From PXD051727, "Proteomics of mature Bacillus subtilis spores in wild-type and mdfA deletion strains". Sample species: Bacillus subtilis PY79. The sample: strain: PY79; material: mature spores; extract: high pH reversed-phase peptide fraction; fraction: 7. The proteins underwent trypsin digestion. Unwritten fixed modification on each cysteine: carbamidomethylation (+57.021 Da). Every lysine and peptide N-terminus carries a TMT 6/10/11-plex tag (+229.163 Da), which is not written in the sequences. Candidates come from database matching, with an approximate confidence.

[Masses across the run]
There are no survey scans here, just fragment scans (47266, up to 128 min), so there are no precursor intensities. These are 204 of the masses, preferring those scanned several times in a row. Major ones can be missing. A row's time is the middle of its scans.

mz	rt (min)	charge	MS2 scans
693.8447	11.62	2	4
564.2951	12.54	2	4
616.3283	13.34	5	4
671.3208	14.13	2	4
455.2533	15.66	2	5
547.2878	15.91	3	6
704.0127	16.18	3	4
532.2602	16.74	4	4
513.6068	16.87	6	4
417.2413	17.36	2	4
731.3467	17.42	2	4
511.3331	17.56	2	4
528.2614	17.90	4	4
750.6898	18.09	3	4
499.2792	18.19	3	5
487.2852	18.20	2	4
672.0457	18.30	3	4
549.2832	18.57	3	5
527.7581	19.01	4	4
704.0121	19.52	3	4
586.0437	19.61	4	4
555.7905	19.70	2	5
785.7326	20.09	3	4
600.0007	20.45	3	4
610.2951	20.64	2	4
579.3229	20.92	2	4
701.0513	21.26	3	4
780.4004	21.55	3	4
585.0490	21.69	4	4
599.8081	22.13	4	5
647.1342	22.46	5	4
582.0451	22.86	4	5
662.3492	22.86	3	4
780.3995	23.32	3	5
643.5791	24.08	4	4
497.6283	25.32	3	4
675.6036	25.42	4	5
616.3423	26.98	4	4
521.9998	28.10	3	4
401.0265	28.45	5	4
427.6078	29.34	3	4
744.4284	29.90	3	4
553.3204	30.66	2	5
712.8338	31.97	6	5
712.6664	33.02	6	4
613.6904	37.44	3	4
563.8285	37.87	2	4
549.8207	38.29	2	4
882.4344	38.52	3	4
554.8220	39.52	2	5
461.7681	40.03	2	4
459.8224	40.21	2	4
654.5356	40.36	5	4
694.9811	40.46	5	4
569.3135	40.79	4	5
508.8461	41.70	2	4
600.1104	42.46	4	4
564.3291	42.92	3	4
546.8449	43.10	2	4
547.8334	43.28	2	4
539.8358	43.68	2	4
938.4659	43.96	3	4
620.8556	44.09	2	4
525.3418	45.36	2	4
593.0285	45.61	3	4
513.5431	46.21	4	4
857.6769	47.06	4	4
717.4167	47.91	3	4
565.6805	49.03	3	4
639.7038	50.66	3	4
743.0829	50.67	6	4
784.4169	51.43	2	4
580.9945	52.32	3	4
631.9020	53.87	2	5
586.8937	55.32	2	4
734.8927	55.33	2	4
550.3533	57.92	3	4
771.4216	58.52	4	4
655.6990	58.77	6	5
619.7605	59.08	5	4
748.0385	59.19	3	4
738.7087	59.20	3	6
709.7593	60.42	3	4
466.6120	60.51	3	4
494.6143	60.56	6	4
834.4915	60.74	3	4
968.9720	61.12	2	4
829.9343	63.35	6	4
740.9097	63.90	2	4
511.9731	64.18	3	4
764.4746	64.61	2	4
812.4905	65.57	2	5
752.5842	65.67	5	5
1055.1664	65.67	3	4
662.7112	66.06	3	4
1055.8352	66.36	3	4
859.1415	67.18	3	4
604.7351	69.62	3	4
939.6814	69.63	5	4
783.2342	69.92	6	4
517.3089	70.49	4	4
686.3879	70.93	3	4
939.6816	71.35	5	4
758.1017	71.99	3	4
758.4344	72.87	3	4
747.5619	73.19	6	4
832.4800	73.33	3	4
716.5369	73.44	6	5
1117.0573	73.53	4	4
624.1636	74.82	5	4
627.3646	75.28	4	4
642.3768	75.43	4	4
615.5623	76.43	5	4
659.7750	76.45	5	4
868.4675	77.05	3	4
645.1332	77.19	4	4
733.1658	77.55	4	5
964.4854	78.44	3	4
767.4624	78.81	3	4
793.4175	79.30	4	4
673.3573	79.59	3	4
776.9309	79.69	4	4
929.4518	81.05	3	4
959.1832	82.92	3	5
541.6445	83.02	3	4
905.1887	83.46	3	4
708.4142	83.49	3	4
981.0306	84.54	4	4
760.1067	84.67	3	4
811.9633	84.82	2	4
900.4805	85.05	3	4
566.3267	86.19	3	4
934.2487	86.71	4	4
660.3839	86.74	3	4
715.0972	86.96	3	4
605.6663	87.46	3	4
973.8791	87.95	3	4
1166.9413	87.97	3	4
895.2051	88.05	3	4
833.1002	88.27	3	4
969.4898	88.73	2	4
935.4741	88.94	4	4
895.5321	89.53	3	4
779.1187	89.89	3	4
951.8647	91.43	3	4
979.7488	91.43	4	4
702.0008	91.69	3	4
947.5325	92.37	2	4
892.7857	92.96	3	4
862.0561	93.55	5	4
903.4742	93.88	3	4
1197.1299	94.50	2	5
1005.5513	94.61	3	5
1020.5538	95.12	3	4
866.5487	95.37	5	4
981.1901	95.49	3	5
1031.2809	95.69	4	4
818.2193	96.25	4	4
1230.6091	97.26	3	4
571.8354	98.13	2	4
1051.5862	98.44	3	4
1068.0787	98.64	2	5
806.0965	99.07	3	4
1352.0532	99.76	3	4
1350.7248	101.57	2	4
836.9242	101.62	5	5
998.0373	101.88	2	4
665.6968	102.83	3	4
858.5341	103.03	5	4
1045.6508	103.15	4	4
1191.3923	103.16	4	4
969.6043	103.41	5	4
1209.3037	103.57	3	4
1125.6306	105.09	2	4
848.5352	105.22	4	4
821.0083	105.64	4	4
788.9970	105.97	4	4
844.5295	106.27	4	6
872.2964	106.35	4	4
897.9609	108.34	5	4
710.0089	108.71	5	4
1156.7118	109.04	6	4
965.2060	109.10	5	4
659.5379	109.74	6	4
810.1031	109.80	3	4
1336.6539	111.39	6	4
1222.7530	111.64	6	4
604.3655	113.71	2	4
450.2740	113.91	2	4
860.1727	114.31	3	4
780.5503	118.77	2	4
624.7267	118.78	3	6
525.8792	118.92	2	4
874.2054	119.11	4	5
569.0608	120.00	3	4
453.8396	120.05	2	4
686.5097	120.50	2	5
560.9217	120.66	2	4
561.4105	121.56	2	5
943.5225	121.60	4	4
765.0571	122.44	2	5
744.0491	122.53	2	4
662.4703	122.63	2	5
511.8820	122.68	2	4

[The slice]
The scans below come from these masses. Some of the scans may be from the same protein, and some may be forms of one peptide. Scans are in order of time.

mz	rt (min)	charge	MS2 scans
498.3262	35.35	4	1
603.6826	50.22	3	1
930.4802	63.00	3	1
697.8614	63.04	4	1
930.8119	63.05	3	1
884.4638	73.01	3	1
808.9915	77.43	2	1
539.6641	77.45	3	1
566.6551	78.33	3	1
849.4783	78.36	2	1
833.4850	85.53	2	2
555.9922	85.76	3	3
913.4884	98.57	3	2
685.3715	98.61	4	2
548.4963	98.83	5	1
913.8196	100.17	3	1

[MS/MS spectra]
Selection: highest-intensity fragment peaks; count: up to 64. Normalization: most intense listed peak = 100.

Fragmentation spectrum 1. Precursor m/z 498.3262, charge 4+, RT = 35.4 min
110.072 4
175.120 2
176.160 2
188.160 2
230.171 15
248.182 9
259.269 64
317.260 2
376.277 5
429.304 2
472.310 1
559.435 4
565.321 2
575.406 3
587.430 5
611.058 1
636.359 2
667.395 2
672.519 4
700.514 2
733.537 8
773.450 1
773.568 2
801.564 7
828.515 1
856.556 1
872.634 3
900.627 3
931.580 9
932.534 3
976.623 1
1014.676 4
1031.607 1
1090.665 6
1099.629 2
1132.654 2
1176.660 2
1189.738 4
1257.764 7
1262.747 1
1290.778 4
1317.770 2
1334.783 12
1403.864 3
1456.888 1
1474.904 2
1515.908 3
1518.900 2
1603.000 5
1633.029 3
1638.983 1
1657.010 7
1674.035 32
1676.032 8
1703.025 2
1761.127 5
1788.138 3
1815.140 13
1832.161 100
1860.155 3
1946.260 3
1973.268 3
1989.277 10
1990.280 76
Assignments: 376.277 = y_1 +K | 733.537 = y_2 +K | 976.623 = y_4 +QD | 1090.665 = y_5 +N | 1189.738 = y_6 +V | 1290.778 = y_7 +T | 1403.864 = y_8 +I | 587.430 = b_1 +K | 700.514 = b_2 +I | 801.564 = b_3 +T | 900.627 = b_4 +V | 1014.676 = b_5 +N | 1257.764 = b_7 +QD | 559.435 = a_1 | 672.519 = a_2 | 773.568 = a_3 | 872.634 = a_4 | 1990.280 = parent | 230.171 = tag ion
Top hit: KITVNQDKK
Reliability: highly likely, 90%

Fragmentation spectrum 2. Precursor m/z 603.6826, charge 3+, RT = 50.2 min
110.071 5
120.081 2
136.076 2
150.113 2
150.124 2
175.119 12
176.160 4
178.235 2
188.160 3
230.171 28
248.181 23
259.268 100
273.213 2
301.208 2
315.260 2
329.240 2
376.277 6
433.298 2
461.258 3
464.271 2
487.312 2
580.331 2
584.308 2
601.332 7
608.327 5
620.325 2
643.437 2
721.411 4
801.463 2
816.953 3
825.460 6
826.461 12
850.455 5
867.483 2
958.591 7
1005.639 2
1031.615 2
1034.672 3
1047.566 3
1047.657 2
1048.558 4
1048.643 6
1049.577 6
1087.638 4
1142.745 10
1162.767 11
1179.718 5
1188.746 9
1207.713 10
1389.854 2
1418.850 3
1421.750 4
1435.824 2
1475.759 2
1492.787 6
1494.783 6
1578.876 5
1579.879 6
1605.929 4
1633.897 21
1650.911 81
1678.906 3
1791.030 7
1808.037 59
Assignments: 175.119 = y_1 +R | 601.332 = y_5 | 958.591 = y_6 +K | 1087.638 = y_7 +E | 461.258 = b_3 +SGS | 608.327 = b_4 +F | 721.411 = b_5 +I | 850.455 = b_6 +E | 1207.713 = b_7 +K | 584.308 = y_5-NH3 | 580.331 = a_4 | 1179.718 = a_7 | 1808.037 = parent | 120.081 = imm. F | 230.171 = tag ion
Top hit: SGSFIEKPLSER with an M+1 precursor
Reliability: highly likely, 90%

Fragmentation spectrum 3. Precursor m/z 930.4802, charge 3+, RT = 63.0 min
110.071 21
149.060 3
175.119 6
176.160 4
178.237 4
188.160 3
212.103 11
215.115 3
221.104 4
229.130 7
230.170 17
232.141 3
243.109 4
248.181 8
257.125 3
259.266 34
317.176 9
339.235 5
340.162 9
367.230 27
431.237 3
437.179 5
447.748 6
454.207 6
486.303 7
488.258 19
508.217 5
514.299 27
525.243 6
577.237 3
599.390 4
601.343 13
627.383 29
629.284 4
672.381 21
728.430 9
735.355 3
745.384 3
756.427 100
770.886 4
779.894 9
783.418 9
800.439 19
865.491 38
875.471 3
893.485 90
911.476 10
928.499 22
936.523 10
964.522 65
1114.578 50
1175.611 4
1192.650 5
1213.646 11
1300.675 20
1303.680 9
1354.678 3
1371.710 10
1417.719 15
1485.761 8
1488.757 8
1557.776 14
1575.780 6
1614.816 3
Assignments: 175.119 = y_1 +R | 232.141 = y_2 +G | 431.237 = y_5 +GAA | 488.258 = y_6 +G | 601.343 = y_7 +L | 672.381 = y_8 +A | 800.439 = y_9 +Q | 928.499 = y_10 +Q | 1114.578 = y_11 +W | 1213.646 = y_12 +V | 1300.675 = y_13 +S | 1371.710 = y_14 +A | 1485.761 = y_15 +N | 367.230 = b_1 +H | 514.299 = b_2 +F | 627.383 = b_3 +L | 756.427 = b_4 +E | 893.485 = b_5 +H | 964.522 = b_6 +A | 1175.611 = b_8 +PN | 1303.680 = b_9 +Q | 1417.719 = b_10 +N | 1488.757 = b_11 +A | 1575.780 = b_12 +S | 215.115 = y_2-NH3 | 783.418 = y_9-NH3 | 911.476 = y_10-NH3 | 1354.678 = y_14-NH3 | 875.471 = b_5-H2O | 1557.776 = b_12-H2O | 339.235 = a_1 | 486.303 = a_2 | 599.390 = a_3 | 728.430 = a_4 | 865.491 = a_5 | 936.523 = a_6 | 212.103 = internal-PN | 229.130 = internal-QQ-CO | 243.109 = internal-NQ | 257.125 = internal-QQ | 340.162 = internal-PNQ | 454.207 = internal-PNQN | 525.243 = internal-PNQNA | 110.071 = imm. H | 230.170 = tag ion
Top hit: HFLEHAPNQNASVWQQALGGAAGR with an M+1 precursor
Reliability: almost certain, 99%

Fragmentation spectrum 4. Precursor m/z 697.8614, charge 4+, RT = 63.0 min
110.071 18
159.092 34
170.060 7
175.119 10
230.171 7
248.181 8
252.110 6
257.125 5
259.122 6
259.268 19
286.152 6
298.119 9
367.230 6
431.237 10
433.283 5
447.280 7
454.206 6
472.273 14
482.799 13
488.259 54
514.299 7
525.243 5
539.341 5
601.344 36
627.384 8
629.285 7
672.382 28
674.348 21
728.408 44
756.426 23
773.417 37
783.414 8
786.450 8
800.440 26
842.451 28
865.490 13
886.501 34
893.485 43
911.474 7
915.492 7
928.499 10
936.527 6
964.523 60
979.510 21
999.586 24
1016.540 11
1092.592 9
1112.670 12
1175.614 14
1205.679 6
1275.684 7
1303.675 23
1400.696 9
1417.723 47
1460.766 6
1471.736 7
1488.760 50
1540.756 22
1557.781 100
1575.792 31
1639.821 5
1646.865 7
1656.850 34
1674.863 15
Assignments: 175.119 = y_1 +R | 431.237 = y_5 | 488.259 = y_6 +G | 601.344 = y_7 +L | 672.382 = y_8 +A | 800.440 = y_9 +Q | 928.499 = y_10 +Q | 367.230 = b_1 +H | 514.299 = b_2 +F | 627.384 = b_3 +L | 756.426 = b_4 +E | 893.485 = b_5 +H | 964.523 = b_6 +A | 1175.614 = b_8 +PN | 1303.675 = b_9 +Q | 1417.723 = b_10 +N | 1488.760 = b_11 +A | 1575.792 = b_12 +S | 1674.863 = b_13 +V | 286.152 = y_3-NH3 | 783.414 = y_9-NH3 | 911.474 = y_10-NH3 | 1400.696 = b_10-NH3 | 1471.736 = b_11-NH3 | 1557.781 = b_12-H2O | 1656.850 = b_13-H2O | 865.490 = a_5 | 936.527 = a_6 | 1275.684 = a_9 | 1460.766 = a_11 | 1646.865 = a_13 | 257.125 = internal-QQ | 454.206 = internal-PNQN | 525.243 = internal-PNQNA | 110.071 = imm. H | 159.092 = imm. W | 230.171 = tag ion
Top hit: HFLEHAPNQNASVWQQALGGAAGR
Reliability: almost certain, 99%

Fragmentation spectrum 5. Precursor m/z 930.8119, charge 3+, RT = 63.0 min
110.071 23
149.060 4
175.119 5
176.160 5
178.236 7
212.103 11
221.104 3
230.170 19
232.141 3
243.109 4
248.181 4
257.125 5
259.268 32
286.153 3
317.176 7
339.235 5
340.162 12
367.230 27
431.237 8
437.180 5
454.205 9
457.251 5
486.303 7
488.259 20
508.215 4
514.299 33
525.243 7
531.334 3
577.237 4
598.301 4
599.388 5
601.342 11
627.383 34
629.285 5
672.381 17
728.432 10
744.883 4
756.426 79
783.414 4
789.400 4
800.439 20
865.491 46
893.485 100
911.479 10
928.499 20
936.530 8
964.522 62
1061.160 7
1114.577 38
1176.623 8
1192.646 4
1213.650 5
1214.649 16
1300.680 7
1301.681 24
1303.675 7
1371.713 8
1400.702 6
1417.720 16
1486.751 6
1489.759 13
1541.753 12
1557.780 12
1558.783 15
Assignments: 175.119 = y_1 +R | 232.141 = y_2 +G | 431.237 = y_5 +GAA | 488.259 = y_6 +G | 601.342 = y_7 +L | 672.381 = y_8 +A | 800.439 = y_9 +Q | 928.499 = y_10 +Q | 1114.577 = y_11 +W | 1213.650 = y_12 +V | 1300.680 = y_13 +S | 1371.713 = y_14 +A | 367.230 = b_1 +H | 514.299 = b_2 +F | 627.383 = b_3 +L | 756.426 = b_4 +E | 893.485 = b_5 +H | 964.522 = b_6 +A | 1303.675 = b_9 +PNQ | 1417.720 = b_10 +N | 744.883 = b_11^2 +A | 286.153 = y_3-NH3 | 783.414 = y_9-NH3 | 911.479 = y_10-NH3 | 1400.702 = b_10-NH3 | 1557.780 = b_12-H2O | 339.235 = a_1 | 486.303 = a_2 | 599.388 = a_3 | 728.432 = a_4 | 865.491 = a_5 | 936.530 = a_6 | 212.103 = internal-PN | 243.109 = internal-NQ | 257.125 = internal-QQ | 340.162 = internal-PNQ | 454.205 = internal-PNQN | 525.243 = internal-PNQNA | 110.071 = imm. H | 230.170 = tag ion | 1214.649 = y_12 M+1 | 1301.681 = y_13 M+1 | 1558.783 = b_12-H2O M+1
Top hit: HFLEHAPNQNASVWQQALGGAAGR with an M+2 precursor
Reliability: almost certain, 98%

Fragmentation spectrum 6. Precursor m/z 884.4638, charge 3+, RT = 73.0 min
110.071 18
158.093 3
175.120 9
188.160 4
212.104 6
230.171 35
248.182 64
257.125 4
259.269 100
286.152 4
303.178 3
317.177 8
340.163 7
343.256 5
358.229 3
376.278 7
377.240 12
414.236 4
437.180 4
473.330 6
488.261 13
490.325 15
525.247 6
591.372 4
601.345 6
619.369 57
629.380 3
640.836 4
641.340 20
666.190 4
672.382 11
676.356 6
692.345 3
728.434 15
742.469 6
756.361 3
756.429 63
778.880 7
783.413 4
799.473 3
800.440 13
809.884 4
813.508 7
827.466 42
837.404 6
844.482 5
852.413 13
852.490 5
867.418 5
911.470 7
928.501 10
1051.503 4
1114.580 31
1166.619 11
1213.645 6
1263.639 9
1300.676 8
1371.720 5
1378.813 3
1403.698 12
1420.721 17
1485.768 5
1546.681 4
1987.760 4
Compared with scan 4, this peptide measures about 137.05 Da lighter. Shared peaks include that scan's y_1, y_6, y_7, y_8, y_9 and y_10. Shifted by that mass: scan 4's b_3 to 490.325 (b_2 here), b_4 to 619.369 (b_3 here), b_5 to 756.429 (b_4 here), b_6 to 827.466 (b_5 here), b_9 to 1166.619 (b_8 here).
Assignments: 175.120 = y_1 +R | 303.178 = y_3 +AG | 488.261 = y_6 +GGA | 601.345 = y_7 +L | 672.382 = y_8 +A | 800.440 = y_9 +Q | 928.501 = y_10 +Q | 1114.580 = y_11 +W | 1213.645 = y_12 +V | 1300.676 = y_13 +S | 1371.720 = y_14 +A | 1485.768 = y_15 +N | 377.240 = b_1 +F | 490.325 = b_2 +L | 619.369 = b_3 +E | 756.429 = b_4 +H | 827.466 = b_5 +A | 414.236 = b_5^2 | 1166.619 = b_8 +PNQ | 640.836 = b_9^2 +N | 676.356 = b_10^2 +A | 158.093 = y_1-NH3 | 286.152 = y_3-NH3 | 783.413 = y_9-NH3 | 911.470 = y_10-NH3 | 1263.639 = b_9-NH3 | 1420.721 = b_11-H2O | 591.372 = a_3 | 728.434 = a_4 | 799.473 = a_5 | 212.104 = internal-PN | 257.125 = internal-QQ | 340.163 = internal-PNQ | 525.247 = internal-PNQNA | 110.071 = imm. H | 230.171 = tag ion
Top hit: FLEHAPNQNASVWQQALGGAAGR
Reliability: almost certain, 99%

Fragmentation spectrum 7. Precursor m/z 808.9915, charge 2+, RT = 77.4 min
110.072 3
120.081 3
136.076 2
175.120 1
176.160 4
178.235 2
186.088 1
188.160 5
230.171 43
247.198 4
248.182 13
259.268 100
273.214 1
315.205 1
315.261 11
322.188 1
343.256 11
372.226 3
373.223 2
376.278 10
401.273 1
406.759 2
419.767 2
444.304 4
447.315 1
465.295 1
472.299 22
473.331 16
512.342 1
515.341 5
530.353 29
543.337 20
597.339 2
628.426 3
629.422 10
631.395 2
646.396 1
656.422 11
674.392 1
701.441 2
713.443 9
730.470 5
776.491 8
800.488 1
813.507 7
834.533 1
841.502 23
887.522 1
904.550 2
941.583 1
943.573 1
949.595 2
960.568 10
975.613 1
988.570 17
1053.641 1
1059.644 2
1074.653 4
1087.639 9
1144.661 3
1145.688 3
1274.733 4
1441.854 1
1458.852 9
Assignments: 376.278 = y_1 +K | 473.331 = y_2 +P | 530.353 = y_3 +G | 629.422 = y_4 +V | 776.491 = y_5 +F | 904.550 = y_6 +Q | 1074.653 = y_8 +LG | 1145.688 = y_9 +A | 1274.733 = y_10 +E | 343.256 = b_1 +I | 472.299 = b_2 +E | 543.337 = b_3 +A | 656.422 = b_4 +L | 713.443 = b_5 +G | 841.502 = b_6 +Q | 988.570 = b_7 +F | 1087.639 = b_8 +V | 1144.661 = b_9 +G | 512.342 = y_3-H2O | 887.522 = y_6-NH3 | 315.261 = a_1 | 444.304 = a_2 | 515.341 = a_3 | 628.426 = a_4 | 813.507 = a_6 | 1059.644 = a_8 | 800.488 = parent-NH3^2 | 186.088 = internal-GQ | 120.081 = imm. F | 230.171 = tag ion
Top hit: IEALGQFVGPK
Reliability: almost certain, 99%

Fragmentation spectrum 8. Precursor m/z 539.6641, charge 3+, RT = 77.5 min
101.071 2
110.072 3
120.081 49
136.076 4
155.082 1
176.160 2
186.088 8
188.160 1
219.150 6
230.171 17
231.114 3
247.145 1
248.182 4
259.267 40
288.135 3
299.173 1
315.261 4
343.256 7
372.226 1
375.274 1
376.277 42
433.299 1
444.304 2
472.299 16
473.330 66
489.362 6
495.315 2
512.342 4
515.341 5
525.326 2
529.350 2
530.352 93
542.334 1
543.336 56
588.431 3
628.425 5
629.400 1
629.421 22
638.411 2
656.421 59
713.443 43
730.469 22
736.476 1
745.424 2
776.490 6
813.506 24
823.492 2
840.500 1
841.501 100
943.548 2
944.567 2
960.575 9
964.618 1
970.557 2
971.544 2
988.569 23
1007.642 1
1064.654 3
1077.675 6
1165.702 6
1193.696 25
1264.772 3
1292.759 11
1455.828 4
Same neutral mass as scan 7, at another charge and at about the same time. The peaks in common include that scan's b_5, b_6, b_7, y_1, y_2, y_3, y_4 and y_5.
Assignments: 376.277 = y_1 +K | 473.330 = y_2 +P | 530.352 = y_3 +G | 629.421 = y_4 +V | 776.490 = y_5 +F | 343.256 = b_1 +I | 472.299 = b_2 +E | 543.336 = b_3 +A | 656.421 = b_4 +L | 713.443 = b_5 +G | 841.501 = b_6 +Q | 988.569 = b_7 +F | 512.342 = y_3-H2O | 525.326 = b_3-H2O | 638.411 = b_4-H2O | 823.492 = b_6-H2O | 970.557 = b_7-H2O | 971.544 = b_7-NH3 | 315.261 = a_1 | 444.304 = a_2 | 515.341 = a_3 | 628.425 = a_4 | 813.506 = a_6 | 960.575 = a_7 | 155.082 = internal-GP | 186.088 = internal-GQ | 219.150 = internal-FV-CO | 247.145 = internal-FV | 299.173 = internal-LGQ | 101.071 = imm. Q | 120.081 = imm. F | 230.171 = tag ion
Top hit: IEALGQFVGPK
Reliability: almost certain, 99%

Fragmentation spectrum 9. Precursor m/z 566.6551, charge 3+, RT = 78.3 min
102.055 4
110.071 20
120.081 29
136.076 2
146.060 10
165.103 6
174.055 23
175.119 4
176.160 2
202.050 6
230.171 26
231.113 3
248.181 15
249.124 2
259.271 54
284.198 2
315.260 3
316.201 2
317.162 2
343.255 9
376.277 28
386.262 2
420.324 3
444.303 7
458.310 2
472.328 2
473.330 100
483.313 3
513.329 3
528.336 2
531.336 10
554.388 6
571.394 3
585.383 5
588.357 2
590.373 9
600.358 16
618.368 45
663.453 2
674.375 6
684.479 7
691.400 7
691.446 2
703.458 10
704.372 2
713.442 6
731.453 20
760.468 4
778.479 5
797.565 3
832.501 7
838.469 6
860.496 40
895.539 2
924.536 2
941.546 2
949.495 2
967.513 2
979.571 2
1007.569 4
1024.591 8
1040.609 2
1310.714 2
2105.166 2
Assignments: 376.277 = y_1 +K | 473.330 = y_2 +P | 691.400 = y_3 +W(diox) | 838.469 = y_4 +F | 967.513 = y_5 +E | 343.255 = b_1 +L | 444.303 = b_2 +T | 531.336 = b_3 +S | 618.368 = b_4 +S | 731.453 = b_5 +I | 860.496 = b_6 +E | 1007.569 = b_7 +F | 674.375 = y_3-NH3 | 949.495 = y_5-H2O | 513.329 = b_3-H2O | 600.358 = b_4-H2O | 713.442 = b_5-H2O | 315.260 = a_1 | 590.373 = a_4 | 703.458 = a_5 | 832.501 = a_6 | 979.571 = a_7 | 102.055 = imm. E | 120.081 = imm. F | 230.171 = tag ion
Top hit: LTSSIEFW(diox)PK
Reliability: highly likely, 90%

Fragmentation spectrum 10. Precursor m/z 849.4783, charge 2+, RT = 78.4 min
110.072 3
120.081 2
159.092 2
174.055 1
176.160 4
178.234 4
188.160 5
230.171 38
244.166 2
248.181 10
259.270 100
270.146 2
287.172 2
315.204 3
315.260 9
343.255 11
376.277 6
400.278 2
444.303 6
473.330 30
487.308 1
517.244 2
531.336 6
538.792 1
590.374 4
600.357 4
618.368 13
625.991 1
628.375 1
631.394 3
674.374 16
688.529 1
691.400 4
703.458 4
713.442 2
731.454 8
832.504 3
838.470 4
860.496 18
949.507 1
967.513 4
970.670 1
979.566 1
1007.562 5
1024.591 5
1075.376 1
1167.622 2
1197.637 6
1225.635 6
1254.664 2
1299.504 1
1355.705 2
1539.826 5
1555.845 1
The same neutral mass as scan 9, at another charge and at about the same time. Shared peaks include that scan's b_5, b_6, b_7, y_1, y_2, y_3, y_4 and y_5.
Assignments: 376.277 = y_1 +K | 473.330 = y_2 +P | 691.400 = y_3 +W(diox) | 838.470 = y_4 +F | 967.513 = y_5 +E | 1167.622 = y_7 +SI | 1254.664 = y_8 +S | 1355.705 = y_9 +T | 343.255 = b_1 +L | 444.303 = b_2 +T | 531.336 = b_3 +S | 618.368 = b_4 +S | 731.454 = b_5 +I | 860.496 = b_6 +E | 1007.562 = b_7 +F | 1225.635 = b_8 +W(diox) | 674.374 = y_3-NH3 | 949.507 = y_5-H2O | 600.357 = b_4-H2O | 713.442 = b_5-H2O | 315.260 = a_1 | 590.374 = a_4 | 703.458 = a_5 | 832.504 = a_6 | 979.566 = a_7 | 1197.637 = a_8 | 120.081 = imm. F | 159.092 = imm. W | 230.171 = tag ion
Top hit: LTSSIEFW(diox)PK
Reliability: highly likely, 90%

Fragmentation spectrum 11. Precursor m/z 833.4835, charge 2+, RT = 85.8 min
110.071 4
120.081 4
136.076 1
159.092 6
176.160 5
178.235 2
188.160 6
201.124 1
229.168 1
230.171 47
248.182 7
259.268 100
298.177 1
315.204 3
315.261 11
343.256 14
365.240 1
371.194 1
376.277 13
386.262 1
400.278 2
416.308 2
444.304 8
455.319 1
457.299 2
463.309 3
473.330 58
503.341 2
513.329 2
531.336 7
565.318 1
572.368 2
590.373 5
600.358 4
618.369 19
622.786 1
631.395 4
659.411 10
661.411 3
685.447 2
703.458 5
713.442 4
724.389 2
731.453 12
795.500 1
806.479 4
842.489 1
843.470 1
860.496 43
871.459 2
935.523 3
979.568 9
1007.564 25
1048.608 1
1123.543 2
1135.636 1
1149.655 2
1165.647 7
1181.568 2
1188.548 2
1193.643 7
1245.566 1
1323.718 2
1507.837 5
Compared with scan 10, this peptide measures about 31.99 Da lighter. Shared peaks include scan 10's b_2, b_3, b_4, b_5, b_6, b_7, y_1 and y_2. Shifted by that mass: that scan's b_8 to 1193.643, y_3 to 659.411, y_4 to 806.479, y_5 to 935.523, y_7 to 1135.636.
Assignments: 376.277 = y_1 +K | 473.330 = y_2 +P | 659.411 = y_3 +W | 806.479 = y_4 +F | 935.523 = y_5 +E | 1048.608 = y_6 +I | 1135.636 = y_7 +S | 1323.718 = y_9 +TS | 343.256 = b_1 +L | 444.304 = b_2 +T | 531.336 = b_3 +S | 618.369 = b_4 +S | 731.453 = b_5 +I | 860.496 = b_6 +E | 1007.564 = b_7 +F | 1193.643 = b_8 +W | 455.319 = y_2-H2O | 513.329 = b_3-H2O | 600.358 = b_4-H2O | 713.442 = b_5-H2O | 842.489 = b_6-H2O | 315.261 = a_1 | 416.308 = a_2 | 503.341 = a_3 | 590.373 = a_4 | 703.458 = a_5 | 979.568 = a_7 | 1165.647 = a_8 | 201.124 = internal-SI | 120.081 = imm. F | 159.092 = imm. W | 230.171 = tag ion
Top hit: LTSSIEFWPK
Reliability: almost certain, 99%

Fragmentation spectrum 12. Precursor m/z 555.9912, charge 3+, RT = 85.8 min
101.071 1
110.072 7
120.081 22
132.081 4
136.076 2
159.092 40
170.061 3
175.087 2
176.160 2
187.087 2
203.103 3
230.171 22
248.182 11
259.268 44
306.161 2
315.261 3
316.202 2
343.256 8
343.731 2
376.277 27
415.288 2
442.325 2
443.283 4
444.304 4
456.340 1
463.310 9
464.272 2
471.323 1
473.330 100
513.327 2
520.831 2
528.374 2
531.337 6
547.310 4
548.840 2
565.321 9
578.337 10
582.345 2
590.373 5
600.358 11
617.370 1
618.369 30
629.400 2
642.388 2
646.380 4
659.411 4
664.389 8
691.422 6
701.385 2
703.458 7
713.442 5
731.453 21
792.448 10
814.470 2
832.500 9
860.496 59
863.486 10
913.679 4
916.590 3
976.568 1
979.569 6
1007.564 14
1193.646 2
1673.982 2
Same neutral mass as scan 11, at another charge and at about the same time. Shared peaks include that scan's b_4, b_5, b_6, b_7, b_8, y_1, y_2 and y_3.
Assignments: 376.277 = y_1 +K | 473.330 = y_2 +P | 659.411 = y_3 +W | 343.256 = b_1 +L | 444.304 = b_2 +T | 531.337 = b_3 +S | 618.369 = b_4 +S | 731.453 = b_5 +I | 860.496 = b_6 +E | 1007.564 = b_7 +F | 1193.646 = b_8 +W | 642.388 = y_3-NH3 | 513.327 = b_3-H2O | 600.358 = b_4-H2O | 713.442 = b_5-H2O | 315.261 = a_1 | 590.373 = a_4 | 703.458 = a_5 | 832.500 = a_6 | 979.569 = a_7 | 120.081 = imm. F | 159.092 = imm. W | 230.171 = tag ion
Top hit: LTSSIEFWPK
Reliability: almost certain, 99%

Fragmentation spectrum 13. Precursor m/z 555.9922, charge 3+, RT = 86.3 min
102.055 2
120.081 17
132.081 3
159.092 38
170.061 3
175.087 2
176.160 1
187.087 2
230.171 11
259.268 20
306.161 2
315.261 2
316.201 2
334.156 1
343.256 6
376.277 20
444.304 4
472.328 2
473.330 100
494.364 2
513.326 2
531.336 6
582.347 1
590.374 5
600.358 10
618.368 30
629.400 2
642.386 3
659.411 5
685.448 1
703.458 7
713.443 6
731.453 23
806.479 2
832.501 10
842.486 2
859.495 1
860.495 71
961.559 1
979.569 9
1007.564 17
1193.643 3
Same neutral mass as scan 11, at another charge. The peaks in common include that scan's b_5, b_6, b_7, b_8, y_1, y_2, y_3 and y_4.
Assignments: 376.277 = y_1 +K | 473.330 = y_2 +P | 659.411 = y_3 +W | 806.479 = y_4 +F | 343.256 = b_1 +L | 444.304 = b_2 +T | 531.336 = b_3 +S | 618.368 = b_4 +S | 731.453 = b_5 +I | 860.495 = b_6 +E | 1007.564 = b_7 +F | 1193.643 = b_8 +W | 642.386 = y_3-NH3 | 513.326 = b_3-H2O | 600.358 = b_4-H2O | 713.443 = b_5-H2O | 842.486 = b_6-H2O | 315.261 = a_1 | 590.374 = a_4 | 703.458 = a_5 | 832.501 = a_6 | 979.569 = a_7 | 306.161 = internal-FW-CO | 334.156 = internal-FW | 102.055 = imm. E | 120.081 = imm. F | 159.092 = imm. W | 230.171 = tag ion
Top hit: LTSSIEFWPK
Reliability: almost certain, 99%

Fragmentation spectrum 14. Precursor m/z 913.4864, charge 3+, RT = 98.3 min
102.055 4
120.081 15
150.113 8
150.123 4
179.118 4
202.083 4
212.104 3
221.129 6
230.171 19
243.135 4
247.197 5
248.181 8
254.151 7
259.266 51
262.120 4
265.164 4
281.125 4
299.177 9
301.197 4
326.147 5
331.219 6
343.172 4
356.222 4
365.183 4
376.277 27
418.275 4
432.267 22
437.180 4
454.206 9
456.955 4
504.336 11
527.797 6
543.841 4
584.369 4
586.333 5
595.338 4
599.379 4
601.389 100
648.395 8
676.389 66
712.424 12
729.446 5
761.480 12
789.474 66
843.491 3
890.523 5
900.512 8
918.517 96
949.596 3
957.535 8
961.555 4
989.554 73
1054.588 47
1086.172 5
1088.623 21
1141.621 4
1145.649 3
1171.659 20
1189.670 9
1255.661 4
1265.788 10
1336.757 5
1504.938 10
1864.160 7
Assignments: 376.277 = y_1 +K | 504.336 = y_2 +Q | 601.389 = y_3 +P | 301.197 = y_3^2 | 729.446 = y_4 +Q | 843.491 = y_5 +N | 900.512 = y_6 +G | 957.535 = y_7 +G | 1054.588 = y_8 +P | 527.797 = y_8^2 | 1141.621 = y_9 +S | 1255.661 = y_10 +N | 331.219 = b_1 +T | 432.267 = b_2 +T | 676.389 = b_4 +PF | 789.474 = b_5 +I | 918.517 = b_6 +E | 989.554 = b_7 +A | 1088.623 = b_8 +V | 1189.670 = b_9 +T | 712.424 = y_4-NH3 | 1171.659 = b_9-H2O | 648.395 = a_4 | 761.480 = a_5 | 890.523 = a_6 | 961.555 = a_7 | 202.083 = internal-NS | 212.104 = internal-PGG | 243.135 = internal-IE | 262.120 = internal-FN | 326.147 = internal-PGGN | 454.206 = internal-PGGNQ | 102.055 = imm. E | 120.081 = imm. F | 230.171 = tag ion
Top hit: TTPFIEAVTFFNSPGGNQPQK
Reliability: almost certain, 99%

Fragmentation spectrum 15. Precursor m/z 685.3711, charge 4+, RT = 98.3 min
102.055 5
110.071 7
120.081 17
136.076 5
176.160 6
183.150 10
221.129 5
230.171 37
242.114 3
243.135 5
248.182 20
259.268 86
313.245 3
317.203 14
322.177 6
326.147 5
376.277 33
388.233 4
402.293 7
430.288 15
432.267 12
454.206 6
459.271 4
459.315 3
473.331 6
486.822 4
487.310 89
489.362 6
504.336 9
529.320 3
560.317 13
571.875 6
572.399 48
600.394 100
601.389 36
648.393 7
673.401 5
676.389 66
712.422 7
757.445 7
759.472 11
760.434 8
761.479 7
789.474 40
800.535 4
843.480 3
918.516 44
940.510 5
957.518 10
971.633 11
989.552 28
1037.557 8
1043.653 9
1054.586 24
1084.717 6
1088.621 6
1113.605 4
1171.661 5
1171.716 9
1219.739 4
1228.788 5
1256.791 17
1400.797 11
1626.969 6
Same neutral mass as scan 14, at another charge and at about the same time. The peaks in common include that scan's b_5, b_6, b_7, b_8, y_1, y_2, y_3 and y_8.
Assignments: 376.277 = y_1 +K | 504.336 = y_2 +Q | 601.389 = y_3 +P | 1054.586 = y_8 | 432.267 = b_2 +TT | 529.320 = b_3 +P | 676.389 = b_4 +F | 789.474 = b_5 +I | 918.516 = b_6 +E | 989.552 = b_7 +A | 1088.621 = b_8 +V | 487.310 = y_2-NH3 | 712.422 = y_4-NH3 | 940.510 = y_7-NH3 | 1037.557 = y_8-NH3 | 1171.661 = b_9-H2O | 648.393 = a_4 | 761.479 = a_5 | 242.114 = internal-SPG | 243.135 = internal-IE | 326.147 = internal-PGGN | 454.206 = internal-PGGNQ | 102.055 = imm. E | 120.081 = imm. F | 230.171 = tag ion
Top hit: TTPFIEAVTFFNSPGGNQPQK
Reliability: almost certain, 99%

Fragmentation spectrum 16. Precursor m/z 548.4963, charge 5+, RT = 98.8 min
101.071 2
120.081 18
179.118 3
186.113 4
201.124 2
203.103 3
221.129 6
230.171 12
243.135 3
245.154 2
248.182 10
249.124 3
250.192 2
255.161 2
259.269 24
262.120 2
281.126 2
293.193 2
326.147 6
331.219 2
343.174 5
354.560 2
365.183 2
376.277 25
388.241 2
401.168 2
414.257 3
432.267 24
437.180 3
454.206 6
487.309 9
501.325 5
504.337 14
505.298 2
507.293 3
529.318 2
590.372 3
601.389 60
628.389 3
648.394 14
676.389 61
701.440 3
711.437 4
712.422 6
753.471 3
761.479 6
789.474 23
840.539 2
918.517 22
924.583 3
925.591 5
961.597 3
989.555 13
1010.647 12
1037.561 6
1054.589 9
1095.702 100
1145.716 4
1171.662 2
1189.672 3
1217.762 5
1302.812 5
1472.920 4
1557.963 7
Same neutral mass as scan 14, at another charge. Shared peaks include scan 14's b_5, b_6, b_7, b_9, y_1, y_2, y_3 and y_8.
Assignments: 376.277 = y_1 +K | 504.337 = y_2 +Q | 601.389 = y_3 +P | 1054.589 = y_8 | 331.219 = b_1 +T | 432.267 = b_2 +T | 529.318 = b_3 +P | 676.389 = b_4 +F | 789.474 = b_5 +I | 918.517 = b_6 +E | 989.555 = b_7 +A | 1189.672 = b_9 +VT | 487.309 = y_2-NH3 | 711.437 = y_4-H2O | 712.422 = y_4-NH3 | 1037.561 = y_8-NH3 | 414.257 = b_2-H2O | 1171.662 = b_9-H2O | 501.325 = a_3 | 648.394 = a_4 | 761.479 = a_5 | 201.124 = internal-VT | 221.129 = internal-TF-CO | 243.135 = internal-IE | 249.124 = internal-TF | 262.120 = internal-FN | 326.147 = internal-PGGN | 454.206 = internal-PGGNQ | 101.071 = imm. Q | 120.081 = imm. F | 230.171 = tag ion
Top hit: TTPFIEAVTFFNSPGGNQPQK
Reliability: almost certain, 99%

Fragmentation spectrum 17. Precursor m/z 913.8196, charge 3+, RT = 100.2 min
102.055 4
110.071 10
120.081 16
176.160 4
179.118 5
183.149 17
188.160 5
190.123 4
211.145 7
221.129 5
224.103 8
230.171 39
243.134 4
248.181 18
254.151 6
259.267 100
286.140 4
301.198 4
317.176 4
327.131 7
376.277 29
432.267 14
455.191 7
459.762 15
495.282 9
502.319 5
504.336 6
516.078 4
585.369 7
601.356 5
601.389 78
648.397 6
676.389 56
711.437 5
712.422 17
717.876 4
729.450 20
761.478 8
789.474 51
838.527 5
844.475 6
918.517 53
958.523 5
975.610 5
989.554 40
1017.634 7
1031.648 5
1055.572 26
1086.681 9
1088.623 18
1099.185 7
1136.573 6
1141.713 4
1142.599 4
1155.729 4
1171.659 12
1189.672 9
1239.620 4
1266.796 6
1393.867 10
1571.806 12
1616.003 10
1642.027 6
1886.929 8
Compared with scan 15, this peptide measures about 0.98 Da heavier. Shared peaks include that scan's b_4, b_5, b_6, b_7, b_8, y_1, y_2 and y_3. Shifted by that mass: scan 15's y_8 to 1055.572.
Assignments: 376.277 = y_1 +K | 504.336 = y_2 +Q | 601.389 = y_3 +P | 301.198 = y_3^2 | 729.450 = y_4 +Q | 844.475 = y_5 +N(deam) | 958.523 = y_7 +GG | 1055.572 = y_8 +P | 1142.599 = y_9 +S | 432.267 = b_2 +TT | 676.389 = b_4 +PF | 789.474 = b_5 +I | 918.517 = b_6 +E | 989.554 = b_7 +A | 1088.623 = b_8 +V | 1189.672 = b_9 +T | 711.437 = y_4-H2O | 712.422 = y_4-NH3 | 1239.620 = y_10-NH3 | 1171.659 = b_9-H2O | 648.397 = a_4 | 761.478 = a_5 | 243.134 = internal-IE | 327.131 = internal-PGGN(deam) | 455.191 = internal-PGGN(deam)Q | 102.055 = imm. E | 120.081 = imm. F | 230.171 = tag ion
Top hit: TTPFIEAVTFFNSPGGN(deam)QPQK
Reliability: almost certain, 99%

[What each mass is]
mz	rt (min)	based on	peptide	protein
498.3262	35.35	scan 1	KITVNQDKK	ygaK
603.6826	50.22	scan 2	SGSFIEKPLSER with an M+1 precursor	ygaK
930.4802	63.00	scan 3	HFLEHAPNQNASVWQQALGGAAGR with an M+1 precursor	ygaK
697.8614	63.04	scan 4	HFLEHAPNQNASVWQQALGGAAGR	ygaK
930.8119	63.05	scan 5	HFLEHAPNQNASVWQQALGGAAGR with an M+2 precursor	ygaK
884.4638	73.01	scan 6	FLEHAPNQNASVWQQALGGAAGR	ygaK
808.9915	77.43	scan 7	IEALGQFVGPK	ygaK
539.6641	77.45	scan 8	IEALGQFVGPK	ygaK
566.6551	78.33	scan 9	LTSSIEFW(diox)PK	ygaK
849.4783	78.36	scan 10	LTSSIEFW(diox)PK	ygaK
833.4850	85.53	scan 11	LTSSIEFWPK	ygaK
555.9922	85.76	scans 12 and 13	LTSSIEFWPK	ygaK
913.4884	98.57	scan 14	TTPFIEAVTFFNSPGGNQPQK	ygaK
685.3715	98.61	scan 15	TTPFIEAVTFFNSPGGNQPQK	ygaK
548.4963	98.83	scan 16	TTPFIEAVTFFNSPGGNQPQK	ygaK
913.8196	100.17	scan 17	TTPFIEAVTFFNSPGGN(deam)QPQK	ygaK

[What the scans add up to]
- Scans 1, 2, 3, 4, 5, 6, 7, 8, 9, 10, 11, 12, 13, 14, 15, 16 and 17: 7 peptides of Uncharacterized FAD-linked oxidoreductase YgaK (ygaK, Q796Y5). These scans cover residues 87-95, 237-246, 251-261, 284-304, 308-319 and 326-349 of its 451 residues.